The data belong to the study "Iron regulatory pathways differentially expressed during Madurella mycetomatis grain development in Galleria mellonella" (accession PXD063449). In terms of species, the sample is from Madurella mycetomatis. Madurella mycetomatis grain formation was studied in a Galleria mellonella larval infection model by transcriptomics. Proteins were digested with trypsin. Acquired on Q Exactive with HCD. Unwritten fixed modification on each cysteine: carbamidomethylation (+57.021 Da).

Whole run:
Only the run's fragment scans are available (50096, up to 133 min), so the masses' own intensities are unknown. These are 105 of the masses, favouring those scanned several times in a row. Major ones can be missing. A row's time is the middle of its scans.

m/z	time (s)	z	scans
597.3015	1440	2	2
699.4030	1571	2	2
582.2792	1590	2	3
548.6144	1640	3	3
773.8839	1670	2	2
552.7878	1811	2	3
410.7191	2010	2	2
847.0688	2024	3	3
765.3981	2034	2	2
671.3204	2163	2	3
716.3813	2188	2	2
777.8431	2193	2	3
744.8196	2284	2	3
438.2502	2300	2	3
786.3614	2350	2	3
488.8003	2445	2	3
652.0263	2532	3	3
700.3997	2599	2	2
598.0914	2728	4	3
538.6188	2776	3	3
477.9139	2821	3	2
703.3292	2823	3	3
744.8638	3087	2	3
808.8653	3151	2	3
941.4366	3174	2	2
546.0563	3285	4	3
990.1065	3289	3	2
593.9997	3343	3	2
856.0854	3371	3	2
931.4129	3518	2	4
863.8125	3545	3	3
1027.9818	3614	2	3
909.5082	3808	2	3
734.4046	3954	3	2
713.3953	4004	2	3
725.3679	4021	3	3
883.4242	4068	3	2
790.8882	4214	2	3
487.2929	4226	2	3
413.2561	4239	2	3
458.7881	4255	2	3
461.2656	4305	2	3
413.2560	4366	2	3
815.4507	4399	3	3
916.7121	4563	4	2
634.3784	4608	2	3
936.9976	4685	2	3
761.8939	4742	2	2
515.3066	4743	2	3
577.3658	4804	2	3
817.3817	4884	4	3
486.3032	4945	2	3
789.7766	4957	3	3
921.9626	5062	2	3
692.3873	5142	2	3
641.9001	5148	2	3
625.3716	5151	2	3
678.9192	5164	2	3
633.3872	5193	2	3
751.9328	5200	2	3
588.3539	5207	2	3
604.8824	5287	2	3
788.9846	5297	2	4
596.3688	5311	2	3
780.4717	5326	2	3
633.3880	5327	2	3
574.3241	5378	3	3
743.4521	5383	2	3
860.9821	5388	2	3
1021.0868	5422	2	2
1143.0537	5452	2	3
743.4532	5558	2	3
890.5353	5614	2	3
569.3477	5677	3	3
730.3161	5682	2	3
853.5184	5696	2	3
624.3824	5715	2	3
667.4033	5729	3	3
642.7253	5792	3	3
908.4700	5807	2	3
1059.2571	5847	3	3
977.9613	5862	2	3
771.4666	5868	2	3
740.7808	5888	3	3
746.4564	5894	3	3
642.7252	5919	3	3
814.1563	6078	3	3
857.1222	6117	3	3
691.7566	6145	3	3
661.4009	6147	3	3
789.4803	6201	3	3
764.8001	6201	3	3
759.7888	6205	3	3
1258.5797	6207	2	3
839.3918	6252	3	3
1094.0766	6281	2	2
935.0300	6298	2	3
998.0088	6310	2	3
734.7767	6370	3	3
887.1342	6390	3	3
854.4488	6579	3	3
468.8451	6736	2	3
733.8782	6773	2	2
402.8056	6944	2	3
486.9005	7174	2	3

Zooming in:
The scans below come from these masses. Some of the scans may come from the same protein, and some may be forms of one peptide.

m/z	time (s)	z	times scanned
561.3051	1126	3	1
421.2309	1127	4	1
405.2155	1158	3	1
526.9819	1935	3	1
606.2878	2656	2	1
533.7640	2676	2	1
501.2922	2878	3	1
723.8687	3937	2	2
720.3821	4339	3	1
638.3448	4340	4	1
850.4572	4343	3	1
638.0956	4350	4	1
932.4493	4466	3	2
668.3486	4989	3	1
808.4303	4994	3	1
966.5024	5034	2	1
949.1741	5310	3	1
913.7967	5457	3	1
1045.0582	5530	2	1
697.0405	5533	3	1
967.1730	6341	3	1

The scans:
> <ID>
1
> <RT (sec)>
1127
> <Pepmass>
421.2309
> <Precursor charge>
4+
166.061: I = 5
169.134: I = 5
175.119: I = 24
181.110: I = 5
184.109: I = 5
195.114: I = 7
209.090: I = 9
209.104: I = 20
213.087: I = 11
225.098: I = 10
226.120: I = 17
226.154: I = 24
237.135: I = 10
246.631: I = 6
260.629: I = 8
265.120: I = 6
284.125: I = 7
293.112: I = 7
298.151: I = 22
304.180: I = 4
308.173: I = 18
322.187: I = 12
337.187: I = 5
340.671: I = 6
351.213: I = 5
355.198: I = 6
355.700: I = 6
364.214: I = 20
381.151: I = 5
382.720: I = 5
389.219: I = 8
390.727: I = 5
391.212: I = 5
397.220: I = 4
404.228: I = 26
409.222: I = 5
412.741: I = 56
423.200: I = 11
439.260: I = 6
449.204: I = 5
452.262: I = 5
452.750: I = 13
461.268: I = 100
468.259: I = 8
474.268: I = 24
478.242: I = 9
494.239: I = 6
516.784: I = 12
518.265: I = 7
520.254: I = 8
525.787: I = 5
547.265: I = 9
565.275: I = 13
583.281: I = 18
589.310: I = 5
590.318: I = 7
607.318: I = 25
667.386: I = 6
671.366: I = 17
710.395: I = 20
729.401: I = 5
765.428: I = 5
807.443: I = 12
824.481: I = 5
What it could be:
* DKPKYEPPPRPTTR: 0.99
Identified fragments: y1 175.119 | int PP 195.114 | b2-H2O 226.120 | int KP 226.154 | int YE-CO 265.120 | int YE 293.112 | int PPR 351.213 | y6-NH3++ 355.700 | y6++ 364.214 | int PKY 389.219 | y7-NH3++ 404.228 | y7++ 412.741 | y8-H2O++ 452.262 | y8-NH3++ 452.750 | y8++ 461.268 | y4 474.268 | b8++ 478.242 | y9-H2O++ 516.784 | b9-NH3++ 518.265 | y9++ 525.787 | y10++ 607.318 | y11++ 671.366 | y6-NH3 710.395 | y7-NH3 807.443 | y7 824.481

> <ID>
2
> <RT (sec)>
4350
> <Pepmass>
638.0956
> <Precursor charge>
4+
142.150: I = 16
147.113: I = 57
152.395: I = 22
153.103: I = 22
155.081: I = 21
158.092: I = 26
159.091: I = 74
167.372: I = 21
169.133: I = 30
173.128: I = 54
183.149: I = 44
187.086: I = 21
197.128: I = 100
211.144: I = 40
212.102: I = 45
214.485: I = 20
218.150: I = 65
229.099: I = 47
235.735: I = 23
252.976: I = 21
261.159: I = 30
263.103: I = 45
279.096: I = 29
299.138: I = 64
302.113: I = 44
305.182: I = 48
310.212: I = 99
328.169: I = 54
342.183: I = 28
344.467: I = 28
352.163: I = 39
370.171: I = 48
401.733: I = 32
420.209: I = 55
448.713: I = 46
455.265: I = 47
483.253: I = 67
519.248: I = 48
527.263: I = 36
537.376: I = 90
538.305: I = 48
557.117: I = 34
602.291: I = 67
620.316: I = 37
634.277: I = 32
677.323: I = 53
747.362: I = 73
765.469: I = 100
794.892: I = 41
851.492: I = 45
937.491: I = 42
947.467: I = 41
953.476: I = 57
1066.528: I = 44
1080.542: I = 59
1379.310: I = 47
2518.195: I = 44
What it could be:
* KVPVLPMVPGGSALHEFIAWDSAK: 0.90
Identified fragments: y1 147.113 | imm(W) 159.091 | b2-NH3 211.144 | int PGG 212.102 | y2 218.150 | int PGGS 299.138 | y3 305.182 | int PVL 310.212 | int PMV 328.169 | int LPM 342.183 | int PGGSA 370.171 | y4 420.209 | int PGGSAL 483.253 | int LHEF 527.263 | b5 537.376 | b16+++ 538.305 | y10++ 602.291 | y6 677.323 | b7 765.469 | y15++ 794.892 | y9 1066.528

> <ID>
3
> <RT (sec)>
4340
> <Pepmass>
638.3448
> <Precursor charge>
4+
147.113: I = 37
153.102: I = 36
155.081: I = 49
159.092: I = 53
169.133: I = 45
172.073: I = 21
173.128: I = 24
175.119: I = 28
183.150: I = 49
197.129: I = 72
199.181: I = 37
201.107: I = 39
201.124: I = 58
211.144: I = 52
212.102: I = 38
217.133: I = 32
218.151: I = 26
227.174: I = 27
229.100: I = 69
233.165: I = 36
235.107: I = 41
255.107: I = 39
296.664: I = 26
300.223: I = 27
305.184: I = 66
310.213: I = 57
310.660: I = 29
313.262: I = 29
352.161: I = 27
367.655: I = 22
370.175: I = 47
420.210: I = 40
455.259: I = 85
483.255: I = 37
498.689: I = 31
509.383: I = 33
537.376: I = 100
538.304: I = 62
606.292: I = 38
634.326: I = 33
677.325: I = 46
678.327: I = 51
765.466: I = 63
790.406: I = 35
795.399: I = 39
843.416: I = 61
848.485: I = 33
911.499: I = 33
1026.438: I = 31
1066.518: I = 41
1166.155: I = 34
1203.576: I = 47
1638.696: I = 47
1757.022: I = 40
What it could be:
* KVPVLPMVPGGSALHEFIAWDSAK picked at isotope +1: 0.99
Identified fragments: y1 147.113 | imm(W) 159.092 | y2-NH3 201.124 | b2-NH3 211.144 | int PGG 212.102 | y2 218.151 | y3 305.184 | int PVL 310.213 | int PGGSA 370.175 | y4 420.210 | int PGGSAL 483.255 | a5 509.383 | b5 537.376 | b16+++ 538.304 | y5 606.292 | y6 677.325 | y6 M+1 678.327 | b7 765.466 | y7 790.406 | y16++ 843.416 | y9 1066.518 | y10 1203.576

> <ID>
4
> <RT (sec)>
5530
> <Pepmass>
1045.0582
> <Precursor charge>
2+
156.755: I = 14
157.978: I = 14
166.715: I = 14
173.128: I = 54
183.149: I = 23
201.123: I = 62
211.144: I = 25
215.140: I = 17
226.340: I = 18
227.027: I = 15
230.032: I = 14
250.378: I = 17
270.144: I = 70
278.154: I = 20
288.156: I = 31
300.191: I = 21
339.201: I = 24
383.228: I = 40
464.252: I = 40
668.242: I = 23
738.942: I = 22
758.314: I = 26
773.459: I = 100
What it could be:
* TVSIVGVLTDDTDPLVSVMK: 0.90
Identified fragments: a2 173.128 | int PL-CO 183.149 | b2 201.123 | int PL 211.144 | int LT 215.140 | b3-H2O 270.144 | y2 278.154 | b3 288.156 | int VSI 300.191 | b4-H2O 383.228 | y4 464.252 | y7 773.459

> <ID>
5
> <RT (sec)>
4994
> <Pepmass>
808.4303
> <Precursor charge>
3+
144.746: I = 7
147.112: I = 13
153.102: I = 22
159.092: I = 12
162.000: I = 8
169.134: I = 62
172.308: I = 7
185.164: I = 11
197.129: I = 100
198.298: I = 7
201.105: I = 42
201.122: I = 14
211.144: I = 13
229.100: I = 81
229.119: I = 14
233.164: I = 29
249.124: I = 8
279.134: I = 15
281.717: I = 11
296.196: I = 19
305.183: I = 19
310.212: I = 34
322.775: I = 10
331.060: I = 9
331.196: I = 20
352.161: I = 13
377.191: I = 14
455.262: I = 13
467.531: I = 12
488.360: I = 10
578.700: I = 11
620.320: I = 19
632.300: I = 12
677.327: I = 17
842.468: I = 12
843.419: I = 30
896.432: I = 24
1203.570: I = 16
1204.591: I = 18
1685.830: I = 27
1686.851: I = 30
What it could be:
* VPVLPMVPGGSALHEFIAWDSAK picked at isotope +2: 0.90
Identified fragments: y1 147.112 | imm(W) 159.092 | a2 169.134 | b2 197.129 | y2-NH3 201.122 | b3 296.196 | y3 305.183 | int PVL 310.212 | y6 677.327 | y16++ 843.419 | y10 1203.570 | y16 1685.830

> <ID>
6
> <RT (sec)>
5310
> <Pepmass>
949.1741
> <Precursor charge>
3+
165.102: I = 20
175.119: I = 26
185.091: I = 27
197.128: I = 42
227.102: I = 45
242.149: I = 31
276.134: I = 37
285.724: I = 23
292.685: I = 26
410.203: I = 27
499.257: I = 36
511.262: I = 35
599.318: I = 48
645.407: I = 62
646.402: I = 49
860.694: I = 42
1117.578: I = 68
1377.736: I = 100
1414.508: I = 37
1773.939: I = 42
What it could be:
* QLFQVAAENAPSIVFIDEIDAIGTKR: 0.60
Identified fragments: y1 175.119 | int PS 185.091 | b2 242.149 | int FQ 276.134 | b4-H2O 499.257 | b5-NH3 599.318 | y6 645.407 | y10 1117.578 | y12 1377.736

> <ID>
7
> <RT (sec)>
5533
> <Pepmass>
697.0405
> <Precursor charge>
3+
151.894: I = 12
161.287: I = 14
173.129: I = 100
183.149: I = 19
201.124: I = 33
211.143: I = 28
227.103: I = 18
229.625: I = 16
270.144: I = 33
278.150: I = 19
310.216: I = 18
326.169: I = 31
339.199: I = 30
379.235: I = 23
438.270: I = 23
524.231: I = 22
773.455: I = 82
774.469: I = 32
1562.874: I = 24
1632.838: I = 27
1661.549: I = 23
The same neutral mass as scan 4, at another charge and at about the same time. Recurring here: that scan's b2, y2 and y7.
What it could be:
* TVSIVGVLTDDTDPLVSVMK: 0.60
Identified fragments: a2 173.129 | int PL-CO 183.149 | b2 201.124 | int PL 211.143 | b3-H2O 270.144 | y2 278.150 | int DPL 326.169 | y7 773.455

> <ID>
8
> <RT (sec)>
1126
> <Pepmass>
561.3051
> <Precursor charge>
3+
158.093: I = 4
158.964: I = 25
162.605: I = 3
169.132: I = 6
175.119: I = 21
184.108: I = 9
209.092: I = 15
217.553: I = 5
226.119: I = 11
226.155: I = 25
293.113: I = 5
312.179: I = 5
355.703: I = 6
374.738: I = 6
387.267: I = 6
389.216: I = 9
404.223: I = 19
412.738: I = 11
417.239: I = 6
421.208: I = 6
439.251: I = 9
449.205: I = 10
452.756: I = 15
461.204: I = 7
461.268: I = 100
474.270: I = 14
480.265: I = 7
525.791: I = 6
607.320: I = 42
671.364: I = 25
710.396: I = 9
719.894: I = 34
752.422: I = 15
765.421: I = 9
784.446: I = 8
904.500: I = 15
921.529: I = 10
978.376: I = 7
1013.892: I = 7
Same neutral mass as scan 1, at another charge and at about the same time. Recurring here: that scan's y1, y4, y7++, y8++, y9++, y10++ and y11++.
What it could be:
* DKPKYEPPPRPTTR: 0.99
Identified fragments: y1-NH3 158.093 | y1 175.119 | b2-H2O 226.119 | int KP 226.155 | int YE 293.113 | y6-NH3++ 355.703 | int PKY 389.216 | y7-NH3++ 404.223 | y7++ 412.738 | b7-NH3++ 421.208 | y8-NH3++ 452.756 | y8++ 461.268 | y4 474.270 | y12+++ 480.265 | y9++ 525.791 | y10++ 607.320 | y11++ 671.364 | y6-NH3 710.396 | y12++ 719.894 | y8-NH3 904.500 | y8 921.529

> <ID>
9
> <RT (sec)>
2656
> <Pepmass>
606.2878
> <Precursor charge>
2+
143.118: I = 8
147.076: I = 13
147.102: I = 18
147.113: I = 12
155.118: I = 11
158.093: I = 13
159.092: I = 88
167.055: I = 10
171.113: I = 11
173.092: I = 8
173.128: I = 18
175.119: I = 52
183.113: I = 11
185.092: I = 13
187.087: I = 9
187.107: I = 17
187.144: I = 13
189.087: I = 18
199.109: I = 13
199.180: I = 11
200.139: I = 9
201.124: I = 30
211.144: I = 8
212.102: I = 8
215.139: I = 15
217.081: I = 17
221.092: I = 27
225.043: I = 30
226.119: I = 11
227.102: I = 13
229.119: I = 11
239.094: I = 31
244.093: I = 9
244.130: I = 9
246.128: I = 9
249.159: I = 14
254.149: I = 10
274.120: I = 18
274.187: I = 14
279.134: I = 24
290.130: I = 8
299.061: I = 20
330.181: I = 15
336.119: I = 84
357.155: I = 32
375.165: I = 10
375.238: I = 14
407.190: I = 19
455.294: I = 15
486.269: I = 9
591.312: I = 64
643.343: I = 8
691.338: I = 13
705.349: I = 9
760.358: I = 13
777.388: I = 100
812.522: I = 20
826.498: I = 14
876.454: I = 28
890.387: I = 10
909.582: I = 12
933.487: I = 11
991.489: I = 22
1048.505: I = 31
What it could be:
* YGDVWSESLR: 0.99
Identified fragments: y1-NH3 158.093 | imm(W) 159.092 | int SL-CO 173.128 | y1 175.119 | int SL-H2O 183.113 | int SE-CO 189.087 | int SL 201.124 | int SE 217.081 | b2 221.092 | int WS 274.120 | b3 336.119 | y3 375.238 | y4-H2O 486.269 | y5 591.312 | y6-NH3 760.358 | y6 777.388 | y7 876.454 | y8 991.489 | y9 1048.505

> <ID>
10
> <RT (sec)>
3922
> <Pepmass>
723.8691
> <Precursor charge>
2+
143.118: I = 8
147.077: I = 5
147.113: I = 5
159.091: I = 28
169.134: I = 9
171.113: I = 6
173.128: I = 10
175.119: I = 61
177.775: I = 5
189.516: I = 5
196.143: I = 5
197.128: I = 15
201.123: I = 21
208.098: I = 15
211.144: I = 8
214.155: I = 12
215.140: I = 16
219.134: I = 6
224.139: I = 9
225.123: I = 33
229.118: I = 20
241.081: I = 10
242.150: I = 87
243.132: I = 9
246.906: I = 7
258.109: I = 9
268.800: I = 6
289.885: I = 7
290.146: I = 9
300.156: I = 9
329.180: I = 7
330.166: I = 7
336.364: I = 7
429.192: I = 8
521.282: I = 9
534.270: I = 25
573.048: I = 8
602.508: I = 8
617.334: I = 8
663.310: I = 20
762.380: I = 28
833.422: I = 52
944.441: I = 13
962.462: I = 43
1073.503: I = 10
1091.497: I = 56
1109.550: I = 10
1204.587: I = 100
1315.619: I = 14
What it could be:
* IQLEEAVEMIDR picked at isotope +1: 0.90
Identified fragments: int AV-CO 143.118 | int AV 171.113 | y1 175.119 | int VE-CO 201.123 | a2 214.155 | int LE-CO 215.140 | b2-H2O 224.139 | b2-NH3 225.123 | int VE 229.118 | b2 242.150 | int LE 243.132 | y2 290.146 | int EAV 300.156 | y4 534.270 | y5 663.310 | y6 762.380 | y7 833.422 | y8-H2O 944.441 | y8 962.462 | y9-H2O 1073.503 | y9 1091.497 | y10 1204.587 | y11-NH3 1315.619

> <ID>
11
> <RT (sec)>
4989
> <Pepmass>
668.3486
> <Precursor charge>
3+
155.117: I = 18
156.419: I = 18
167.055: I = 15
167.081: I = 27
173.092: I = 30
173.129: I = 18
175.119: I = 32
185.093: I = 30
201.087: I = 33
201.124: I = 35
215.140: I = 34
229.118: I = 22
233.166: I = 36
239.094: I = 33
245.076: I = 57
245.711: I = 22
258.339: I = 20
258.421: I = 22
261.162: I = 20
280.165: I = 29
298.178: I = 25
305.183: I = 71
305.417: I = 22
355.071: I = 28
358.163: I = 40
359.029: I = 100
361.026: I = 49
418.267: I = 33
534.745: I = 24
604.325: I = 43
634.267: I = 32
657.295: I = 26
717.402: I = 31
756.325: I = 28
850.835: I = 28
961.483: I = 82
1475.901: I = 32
What it could be:
* AENAPSIVFIDEIDAIGTK: 0.90
Identified fragments: a2 173.092 | b2 201.087 | y4-NH3++ 201.124 | int PSI-H2O 280.165 | int PSI 298.178 | y3 305.183 | int IDE 358.163 | y4 418.267 | y6 604.325 | y9 961.483

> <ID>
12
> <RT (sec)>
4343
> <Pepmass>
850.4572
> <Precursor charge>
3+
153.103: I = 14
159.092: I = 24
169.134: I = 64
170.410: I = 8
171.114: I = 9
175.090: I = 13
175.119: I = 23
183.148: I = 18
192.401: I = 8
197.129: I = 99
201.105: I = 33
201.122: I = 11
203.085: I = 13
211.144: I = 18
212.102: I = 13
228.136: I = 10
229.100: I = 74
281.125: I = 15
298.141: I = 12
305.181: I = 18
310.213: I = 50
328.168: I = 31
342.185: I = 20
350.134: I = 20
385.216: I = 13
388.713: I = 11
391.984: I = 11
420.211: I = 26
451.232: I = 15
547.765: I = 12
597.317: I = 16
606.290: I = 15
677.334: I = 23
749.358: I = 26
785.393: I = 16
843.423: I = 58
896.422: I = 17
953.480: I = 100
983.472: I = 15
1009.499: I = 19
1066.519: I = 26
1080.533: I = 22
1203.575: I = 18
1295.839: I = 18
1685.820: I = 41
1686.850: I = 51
The same neutral mass as scan 2, at another charge and at about the same time. The peaks in common include that scan's y3, y4, y6 and y9.
What it could be:
* KVPVLPMVPGGSALHEFIAWDSAK: 0.90
Identified fragments: imm(W) 159.092 | y2-NH3 201.122 | b2-NH3 211.144 | int PGG 212.102 | y3 305.181 | int PVL 310.213 | int PMV 328.168 | int LPM 342.185 | y4 420.211 | int ALHE 451.232 | y5 606.290 | y6 677.334 | y16++ 843.423 | y9 1066.519 | y10 1203.575 | y16 1685.820

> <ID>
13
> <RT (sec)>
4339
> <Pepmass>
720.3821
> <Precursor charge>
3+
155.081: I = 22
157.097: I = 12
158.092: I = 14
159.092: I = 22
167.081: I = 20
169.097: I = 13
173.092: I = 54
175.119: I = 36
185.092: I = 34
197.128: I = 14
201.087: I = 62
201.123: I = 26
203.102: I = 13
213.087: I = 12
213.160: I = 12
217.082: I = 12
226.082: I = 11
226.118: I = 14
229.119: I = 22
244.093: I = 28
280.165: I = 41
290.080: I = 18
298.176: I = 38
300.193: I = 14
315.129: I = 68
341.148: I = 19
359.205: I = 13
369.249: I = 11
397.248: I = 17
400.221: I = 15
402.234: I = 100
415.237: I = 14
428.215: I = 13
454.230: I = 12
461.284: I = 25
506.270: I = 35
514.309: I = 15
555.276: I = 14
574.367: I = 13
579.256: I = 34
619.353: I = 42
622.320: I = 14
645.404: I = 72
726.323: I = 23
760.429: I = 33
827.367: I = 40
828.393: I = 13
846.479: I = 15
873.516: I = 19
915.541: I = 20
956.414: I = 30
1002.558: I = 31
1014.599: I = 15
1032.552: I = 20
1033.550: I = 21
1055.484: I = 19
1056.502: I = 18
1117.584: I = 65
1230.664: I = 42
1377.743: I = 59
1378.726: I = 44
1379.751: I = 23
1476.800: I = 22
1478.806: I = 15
Compared with scan 11, the neutral mass is about 156.10 Da heavier. The peaks in common include scan 11's b2. Shifted by that mass: scan 11's y3 to 461.284 (y4 here), y4 to 574.367 (y5 here), y6 to 760.429 (y7 here), y9 to 1117.584 (y10 here).
What it could be:
* AENAPSIVFIDEIDAIGTKR: 0.99
Identified fragments: y1-NH3 158.092 | a2 173.092 | y1 175.119 | b2 201.087 | int PSI-H2O 280.165 | int PSI 298.176 | int SIV 300.193 | b3 315.129 | int PSIV 397.248 | y4 461.284 | y5 574.367 | y6 645.404 | y7 760.429 | y8 873.516 | y9 1002.558 | y10 1117.584 | y11 1230.664 | y12 1377.743 | y13 1476.800

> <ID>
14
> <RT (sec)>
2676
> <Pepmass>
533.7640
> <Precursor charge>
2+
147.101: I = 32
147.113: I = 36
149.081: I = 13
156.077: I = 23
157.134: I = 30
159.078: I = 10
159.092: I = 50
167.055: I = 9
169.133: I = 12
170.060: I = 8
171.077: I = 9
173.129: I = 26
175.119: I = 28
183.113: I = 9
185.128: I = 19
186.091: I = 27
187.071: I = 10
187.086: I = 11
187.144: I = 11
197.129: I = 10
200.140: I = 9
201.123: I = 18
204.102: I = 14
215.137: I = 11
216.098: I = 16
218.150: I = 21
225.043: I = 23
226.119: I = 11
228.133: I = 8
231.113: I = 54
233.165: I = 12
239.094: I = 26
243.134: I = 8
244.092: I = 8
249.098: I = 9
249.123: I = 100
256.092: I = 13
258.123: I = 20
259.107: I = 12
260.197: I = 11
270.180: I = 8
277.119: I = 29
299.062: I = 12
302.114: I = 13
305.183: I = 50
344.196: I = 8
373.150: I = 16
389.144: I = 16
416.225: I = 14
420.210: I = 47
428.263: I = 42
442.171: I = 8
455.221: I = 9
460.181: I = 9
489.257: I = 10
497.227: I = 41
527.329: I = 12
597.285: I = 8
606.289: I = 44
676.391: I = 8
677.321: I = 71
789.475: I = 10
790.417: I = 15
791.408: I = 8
Compared with scan 12, the neutral mass is about 1482.84 Da lighter. Recurring here: that scan's y3, y4, y5 and y6.
What it could be:
* EFIAWDSAK: 0.99
Identified fragments: y1 147.113 | imm(W) 159.092 | y2-H2O 200.140 | y2-NH3 201.123 | y2 218.150 | a2 249.123 | b2-H2O 259.107 | b2 277.119 | y3 305.183 | int AWD 373.150 | int WDS 389.144 | y4 420.210 | int AWDS 460.181 | y5 606.289 | y6 677.321 | y7 790.417

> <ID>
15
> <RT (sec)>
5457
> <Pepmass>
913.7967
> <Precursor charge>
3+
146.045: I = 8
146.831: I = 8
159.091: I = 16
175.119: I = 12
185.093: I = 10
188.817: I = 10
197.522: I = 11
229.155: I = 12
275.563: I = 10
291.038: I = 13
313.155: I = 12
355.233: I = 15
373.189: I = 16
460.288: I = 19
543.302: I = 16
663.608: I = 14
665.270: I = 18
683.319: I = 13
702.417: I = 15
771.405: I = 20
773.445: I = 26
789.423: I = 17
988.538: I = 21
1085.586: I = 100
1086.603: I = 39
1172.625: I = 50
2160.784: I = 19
What it could be:
* AAFTIGDLPMGSYEISPSQALETAIR picked at isotope +1: 0.90
Identified fragments: y1 175.119 | int SP 185.093 | b4-H2O 373.189 | y4 460.288 | y10++ 543.302 | y6 702.417 | b8-H2O 771.405 | y7 773.445 | b8 789.423 | y9 988.538 | y10 1085.586 | y11 1172.625

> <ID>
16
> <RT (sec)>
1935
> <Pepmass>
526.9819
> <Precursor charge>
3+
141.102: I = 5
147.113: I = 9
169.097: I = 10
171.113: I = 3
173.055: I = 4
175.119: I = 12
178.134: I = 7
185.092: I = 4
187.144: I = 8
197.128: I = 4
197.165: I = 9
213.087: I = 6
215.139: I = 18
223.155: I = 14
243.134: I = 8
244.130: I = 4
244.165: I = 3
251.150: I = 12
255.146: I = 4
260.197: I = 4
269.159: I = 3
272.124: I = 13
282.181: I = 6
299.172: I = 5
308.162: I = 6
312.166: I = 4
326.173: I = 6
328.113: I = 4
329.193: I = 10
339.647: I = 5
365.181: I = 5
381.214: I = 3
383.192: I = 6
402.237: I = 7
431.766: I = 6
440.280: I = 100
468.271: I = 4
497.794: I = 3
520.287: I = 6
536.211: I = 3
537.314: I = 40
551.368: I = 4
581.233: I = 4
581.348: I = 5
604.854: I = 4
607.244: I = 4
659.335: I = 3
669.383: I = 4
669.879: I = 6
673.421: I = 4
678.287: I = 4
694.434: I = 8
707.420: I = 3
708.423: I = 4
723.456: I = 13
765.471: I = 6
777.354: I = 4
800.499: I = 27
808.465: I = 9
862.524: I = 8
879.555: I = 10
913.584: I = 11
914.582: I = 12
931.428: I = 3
What it could be:
* KIETLDPALIRPGR: 0.90
Identified fragments: y1 175.119 | int PAL 282.181 | y3-NH3 312.166 | int LDP 326.173 | y3 329.193 | y8-NH3++ 431.766 | y8++ 440.280 | y4-NH3 468.271 | y9++ 497.794 | int PALIR 551.368 | y5-NH3 581.348 | y11++ 604.854 | y12++ 669.383 | y12++ M+1 669.879 | y6-NH3 694.434 | y7-NH3 765.471 | y8-NH3 862.524 | y8 879.555

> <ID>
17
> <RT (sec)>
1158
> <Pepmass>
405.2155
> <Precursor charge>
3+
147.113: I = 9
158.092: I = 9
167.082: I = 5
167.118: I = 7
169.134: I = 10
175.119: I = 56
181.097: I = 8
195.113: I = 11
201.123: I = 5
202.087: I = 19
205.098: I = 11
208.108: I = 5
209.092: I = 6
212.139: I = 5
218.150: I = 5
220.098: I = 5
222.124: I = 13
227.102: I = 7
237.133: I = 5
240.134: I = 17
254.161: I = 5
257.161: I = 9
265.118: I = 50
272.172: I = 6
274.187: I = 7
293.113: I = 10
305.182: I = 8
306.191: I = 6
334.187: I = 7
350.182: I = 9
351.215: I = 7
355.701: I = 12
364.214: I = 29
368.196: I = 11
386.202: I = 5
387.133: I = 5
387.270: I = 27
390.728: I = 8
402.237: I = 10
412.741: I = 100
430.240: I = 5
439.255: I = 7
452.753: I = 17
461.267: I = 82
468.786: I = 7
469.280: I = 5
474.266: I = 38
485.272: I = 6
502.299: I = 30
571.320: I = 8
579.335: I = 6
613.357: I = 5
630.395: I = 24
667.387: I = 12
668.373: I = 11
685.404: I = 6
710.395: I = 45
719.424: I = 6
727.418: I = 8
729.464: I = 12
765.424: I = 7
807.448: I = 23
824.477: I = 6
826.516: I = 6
Relative to scan 8, the neutral mass is about 468.27 Da lighter. Recurring here: that scan's y1, y4, y7++ and y8++.
What it could be:
* YEPPPRPTTR: 0.99
Identified fragments: y1-NH3 158.092 | int PP-CO 167.118 | y1 175.119 | int PP 195.113 | int EP-H2O 209.092 | int EP 227.102 | int PR 254.161 | a2 265.118 | b2 293.113 | int PPR 351.215 | y6-NH3++ 355.701 | y6++ 364.214 | y7++ 412.741 | y8-NH3++ 452.753 | y8++ 461.267 | y4 474.266 | y6-NH3 710.395 | y6 727.418 | y7-NH3 807.448 | y7 824.477

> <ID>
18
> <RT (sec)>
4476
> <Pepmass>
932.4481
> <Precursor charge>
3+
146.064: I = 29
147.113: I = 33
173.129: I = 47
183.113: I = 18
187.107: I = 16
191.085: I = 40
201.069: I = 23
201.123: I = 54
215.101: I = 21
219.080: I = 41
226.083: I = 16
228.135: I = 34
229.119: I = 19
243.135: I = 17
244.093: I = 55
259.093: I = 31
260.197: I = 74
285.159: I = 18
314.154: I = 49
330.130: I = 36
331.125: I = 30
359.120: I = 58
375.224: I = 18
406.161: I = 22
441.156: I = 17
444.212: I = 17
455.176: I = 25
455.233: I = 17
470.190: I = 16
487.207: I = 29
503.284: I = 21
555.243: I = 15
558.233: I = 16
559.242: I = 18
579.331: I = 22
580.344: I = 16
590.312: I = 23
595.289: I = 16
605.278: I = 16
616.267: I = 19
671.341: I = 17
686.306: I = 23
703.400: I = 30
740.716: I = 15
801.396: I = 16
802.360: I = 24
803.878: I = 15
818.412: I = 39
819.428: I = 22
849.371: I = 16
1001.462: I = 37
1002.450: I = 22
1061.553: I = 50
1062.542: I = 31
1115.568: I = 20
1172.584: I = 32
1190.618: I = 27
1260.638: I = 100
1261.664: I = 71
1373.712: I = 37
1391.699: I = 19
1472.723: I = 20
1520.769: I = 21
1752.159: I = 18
What it could be:
* MSLNEDVDLEEFIAQKDDLSGADIK: 0.99
Identified fragments: y1 147.113 | a2 191.085 | b2-H2O 201.069 | b2 219.080 | y5-H2O++ 243.135 | int GAD 244.093 | y2 260.197 | b3-H2O 314.154 | int DVD 330.130 | int SGAD 331.125 | int NED 359.120 | y3 375.224 | int EEF 406.161 | int SLNE 444.212 | y5 503.284 | b5-NH3 558.233 | y6 590.312 | y7 703.400 | y8-NH3 801.396 | y8 818.412 | y10 1061.553 | y11-NH3 1172.584 | y12 1260.638 | y13 1373.712 | y14 1520.769

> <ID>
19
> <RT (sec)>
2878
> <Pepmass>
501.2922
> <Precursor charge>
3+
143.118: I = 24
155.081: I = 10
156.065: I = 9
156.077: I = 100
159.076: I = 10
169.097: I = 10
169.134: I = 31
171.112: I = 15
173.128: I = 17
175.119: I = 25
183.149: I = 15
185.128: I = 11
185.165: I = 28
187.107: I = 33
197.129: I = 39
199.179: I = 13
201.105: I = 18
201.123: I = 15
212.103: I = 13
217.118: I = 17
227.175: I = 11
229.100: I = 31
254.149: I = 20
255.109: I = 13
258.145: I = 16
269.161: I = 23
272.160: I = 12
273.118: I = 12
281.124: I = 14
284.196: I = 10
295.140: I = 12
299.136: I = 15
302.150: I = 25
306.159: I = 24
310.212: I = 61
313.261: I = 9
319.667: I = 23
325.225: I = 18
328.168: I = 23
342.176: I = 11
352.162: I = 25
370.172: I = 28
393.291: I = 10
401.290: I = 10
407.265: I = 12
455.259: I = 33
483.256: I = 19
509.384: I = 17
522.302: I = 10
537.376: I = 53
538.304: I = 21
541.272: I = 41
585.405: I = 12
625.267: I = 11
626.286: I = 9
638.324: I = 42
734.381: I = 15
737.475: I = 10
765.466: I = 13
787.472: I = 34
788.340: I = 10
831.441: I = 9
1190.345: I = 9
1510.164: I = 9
Compared with scan 12, the neutral mass is about 1047.49 Da lighter. Moved by the same mass, divided by the ion's charge: that scan's y10 to 156.077 (y1 here), y16 to 638.324 (y7 here), y16++ to 319.667 (y7++ here).
What it could be:
* KVPVLPMVPGGSALH: 0.99
Identified fragments: y1 156.077 | int PGG 212.103 | int VPG 254.149 | y2 269.161 | int SAL 272.160 | int GGSA 273.118 | int PGGS 299.136 | int PVL 310.212 | y7++ 319.667 | b3 325.225 | int PMV 328.168 | int PGGSA 370.172 | b4-NH3 407.265 | int PGGSAL 483.256 | a5 509.384 | b5 537.376 | int PVLPM 538.304 | y6 541.272 | y7 638.324 | a7 737.475 | b7 765.466

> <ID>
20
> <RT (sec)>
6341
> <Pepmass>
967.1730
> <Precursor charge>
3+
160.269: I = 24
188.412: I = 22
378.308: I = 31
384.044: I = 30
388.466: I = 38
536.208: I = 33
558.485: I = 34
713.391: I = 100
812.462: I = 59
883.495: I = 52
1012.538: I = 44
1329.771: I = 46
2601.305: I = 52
What it could be:
* VLEDALAVQEAGCFAVVLEAVPAEVAAR picked at isotope +2: 0.55
Identified fragments: y7 713.391 | y8 812.462 | y9 883.495 | y10 1012.538

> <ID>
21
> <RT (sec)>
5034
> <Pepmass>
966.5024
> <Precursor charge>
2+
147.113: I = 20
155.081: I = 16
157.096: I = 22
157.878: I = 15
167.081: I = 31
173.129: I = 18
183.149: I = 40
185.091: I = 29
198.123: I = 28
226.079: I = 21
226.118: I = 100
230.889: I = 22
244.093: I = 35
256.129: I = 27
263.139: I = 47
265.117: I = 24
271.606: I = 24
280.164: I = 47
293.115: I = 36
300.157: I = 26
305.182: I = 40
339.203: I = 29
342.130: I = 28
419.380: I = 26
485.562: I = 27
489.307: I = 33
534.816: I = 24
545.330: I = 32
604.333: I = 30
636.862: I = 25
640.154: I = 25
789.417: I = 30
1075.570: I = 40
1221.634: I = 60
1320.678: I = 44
What it could be:
* ENAPSIVFIDEIDAIGTK: 0.80
Identified fragments: y1 147.113 | b2-H2O 226.079 | b2 244.093 | int APS 256.129 | int IDA 300.157 | y3 305.182 | y5 489.307 | y6 604.333 | y11 1221.634

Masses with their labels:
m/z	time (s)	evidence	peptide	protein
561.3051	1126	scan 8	DKPKYEPPPRPTTR	26S proteasome regulatory subunit 4 homolog (A0A175W5H5)
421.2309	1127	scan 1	DKPKYEPPPRPTTR	26S proteasome regulatory subunit 4 homolog (A0A175W5H5)
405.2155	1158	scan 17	YEPPPRPTTR	26S proteasome regulatory subunit 4 homolog (A0A175W5H5)
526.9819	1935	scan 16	KIETLDPALIRPGR	26S proteasome regulatory subunit 4 homolog (A0A175W5H5)
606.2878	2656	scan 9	YGDVWSESLR	3-methyl-2-oxobutanoate hydroxymethyltransferase (A0A175VR38)
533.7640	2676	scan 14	EFIAWDSAK	Acetolactate synthase (A0A175VPN9)
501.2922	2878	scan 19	KVPVLPMVPGGSALH	Acetolactate synthase (A0A175VPN9)
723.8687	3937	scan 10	IQLEEAVEMIDR picked at isotope +1	-
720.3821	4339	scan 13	AENAPSIVFIDEIDAIGTKR	26S proteasome regulatory subunit 4 homolog (A0A175W5H5)
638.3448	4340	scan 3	KVPVLPMVPGGSALHEFIAWDSAK picked at isotope +1	Acetolactate synthase (A0A175VPN9)
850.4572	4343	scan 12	KVPVLPMVPGGSALHEFIAWDSAK	Acetolactate synthase (A0A175VPN9)
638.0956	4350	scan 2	KVPVLPMVPGGSALHEFIAWDSAK	Acetolactate synthase (A0A175VPN9)
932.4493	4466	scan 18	MSLNEDVDLEEFIAQKDDLSGADIK	26S proteasome regulatory subunit 4 homolog (A0A175W5H5)
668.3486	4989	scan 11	AENAPSIVFIDEIDAIGTK	26S proteasome regulatory subunit 4 homolog (A0A175W5H5)
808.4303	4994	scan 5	VPVLPMVPGGSALHEFIAWDSAK picked at isotope +2	Acetolactate synthase (A0A175VPN9)
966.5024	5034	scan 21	ENAPSIVFIDEIDAIGTK (uncertain)	26S proteasome regulatory subunit 4 homolog (A0A175W5H5), if the peptide is right
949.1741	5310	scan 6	QLFQVAAENAPSIVFIDEIDAIGTKR (uncertain)	26S proteasome regulatory subunit 4 homolog (A0A175W5H5), if the peptide is right
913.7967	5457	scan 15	AAFTIGDLPMGSYEISPSQALETAIR picked at isotope +1	3-methyl-2-oxobutanoate hydroxymethyltransferase (A0A175VR38)
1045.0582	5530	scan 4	TVSIVGVLTDDTDPLVSVMK	26S proteasome regulatory subunit 4 homolog (A0A175W5H5)
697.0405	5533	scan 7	TVSIVGVLTDDTDPLVSVMK (uncertain)	26S proteasome regulatory subunit 4 homolog (A0A175W5H5), if the peptide is right
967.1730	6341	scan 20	VLEDALAVQEAGCFAVVLEAVPAEVAAR picked at isotope +2 (uncertain)	3-methyl-2-oxobutanoate hydroxymethyltransferase (A0A175VR38), if the peptide is right

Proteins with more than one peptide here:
- Scans 1, 4, 8, 11, 13, 16, 17 and 18: 7 peptides of 26S proteasome regulatory subunit 4 homolog (MMYC01_204414, A0A175W5H5). These scans cover residues 23-36, 175-194, 294-313, 352-365 and 391-415 of its 459 residues. Scans 6, 7 and 21 may belong here too.
- Scans 2, 3, 5, 12, 14 and 19: 4 peptides of Acetolactate synthase (MMYC01_209728, A0A175VPN9). These scans cover residues 659-682 of its 699 residues.
- Scans 9 and 15: 2 peptides of 3-methyl-2-oxobutanoate hydroxymethyltransferase (MMYC01_207663, A0A175VR38). These scans cover residues 86-111 and 245-254 of its 292 residues. Scan 20 may belong here too.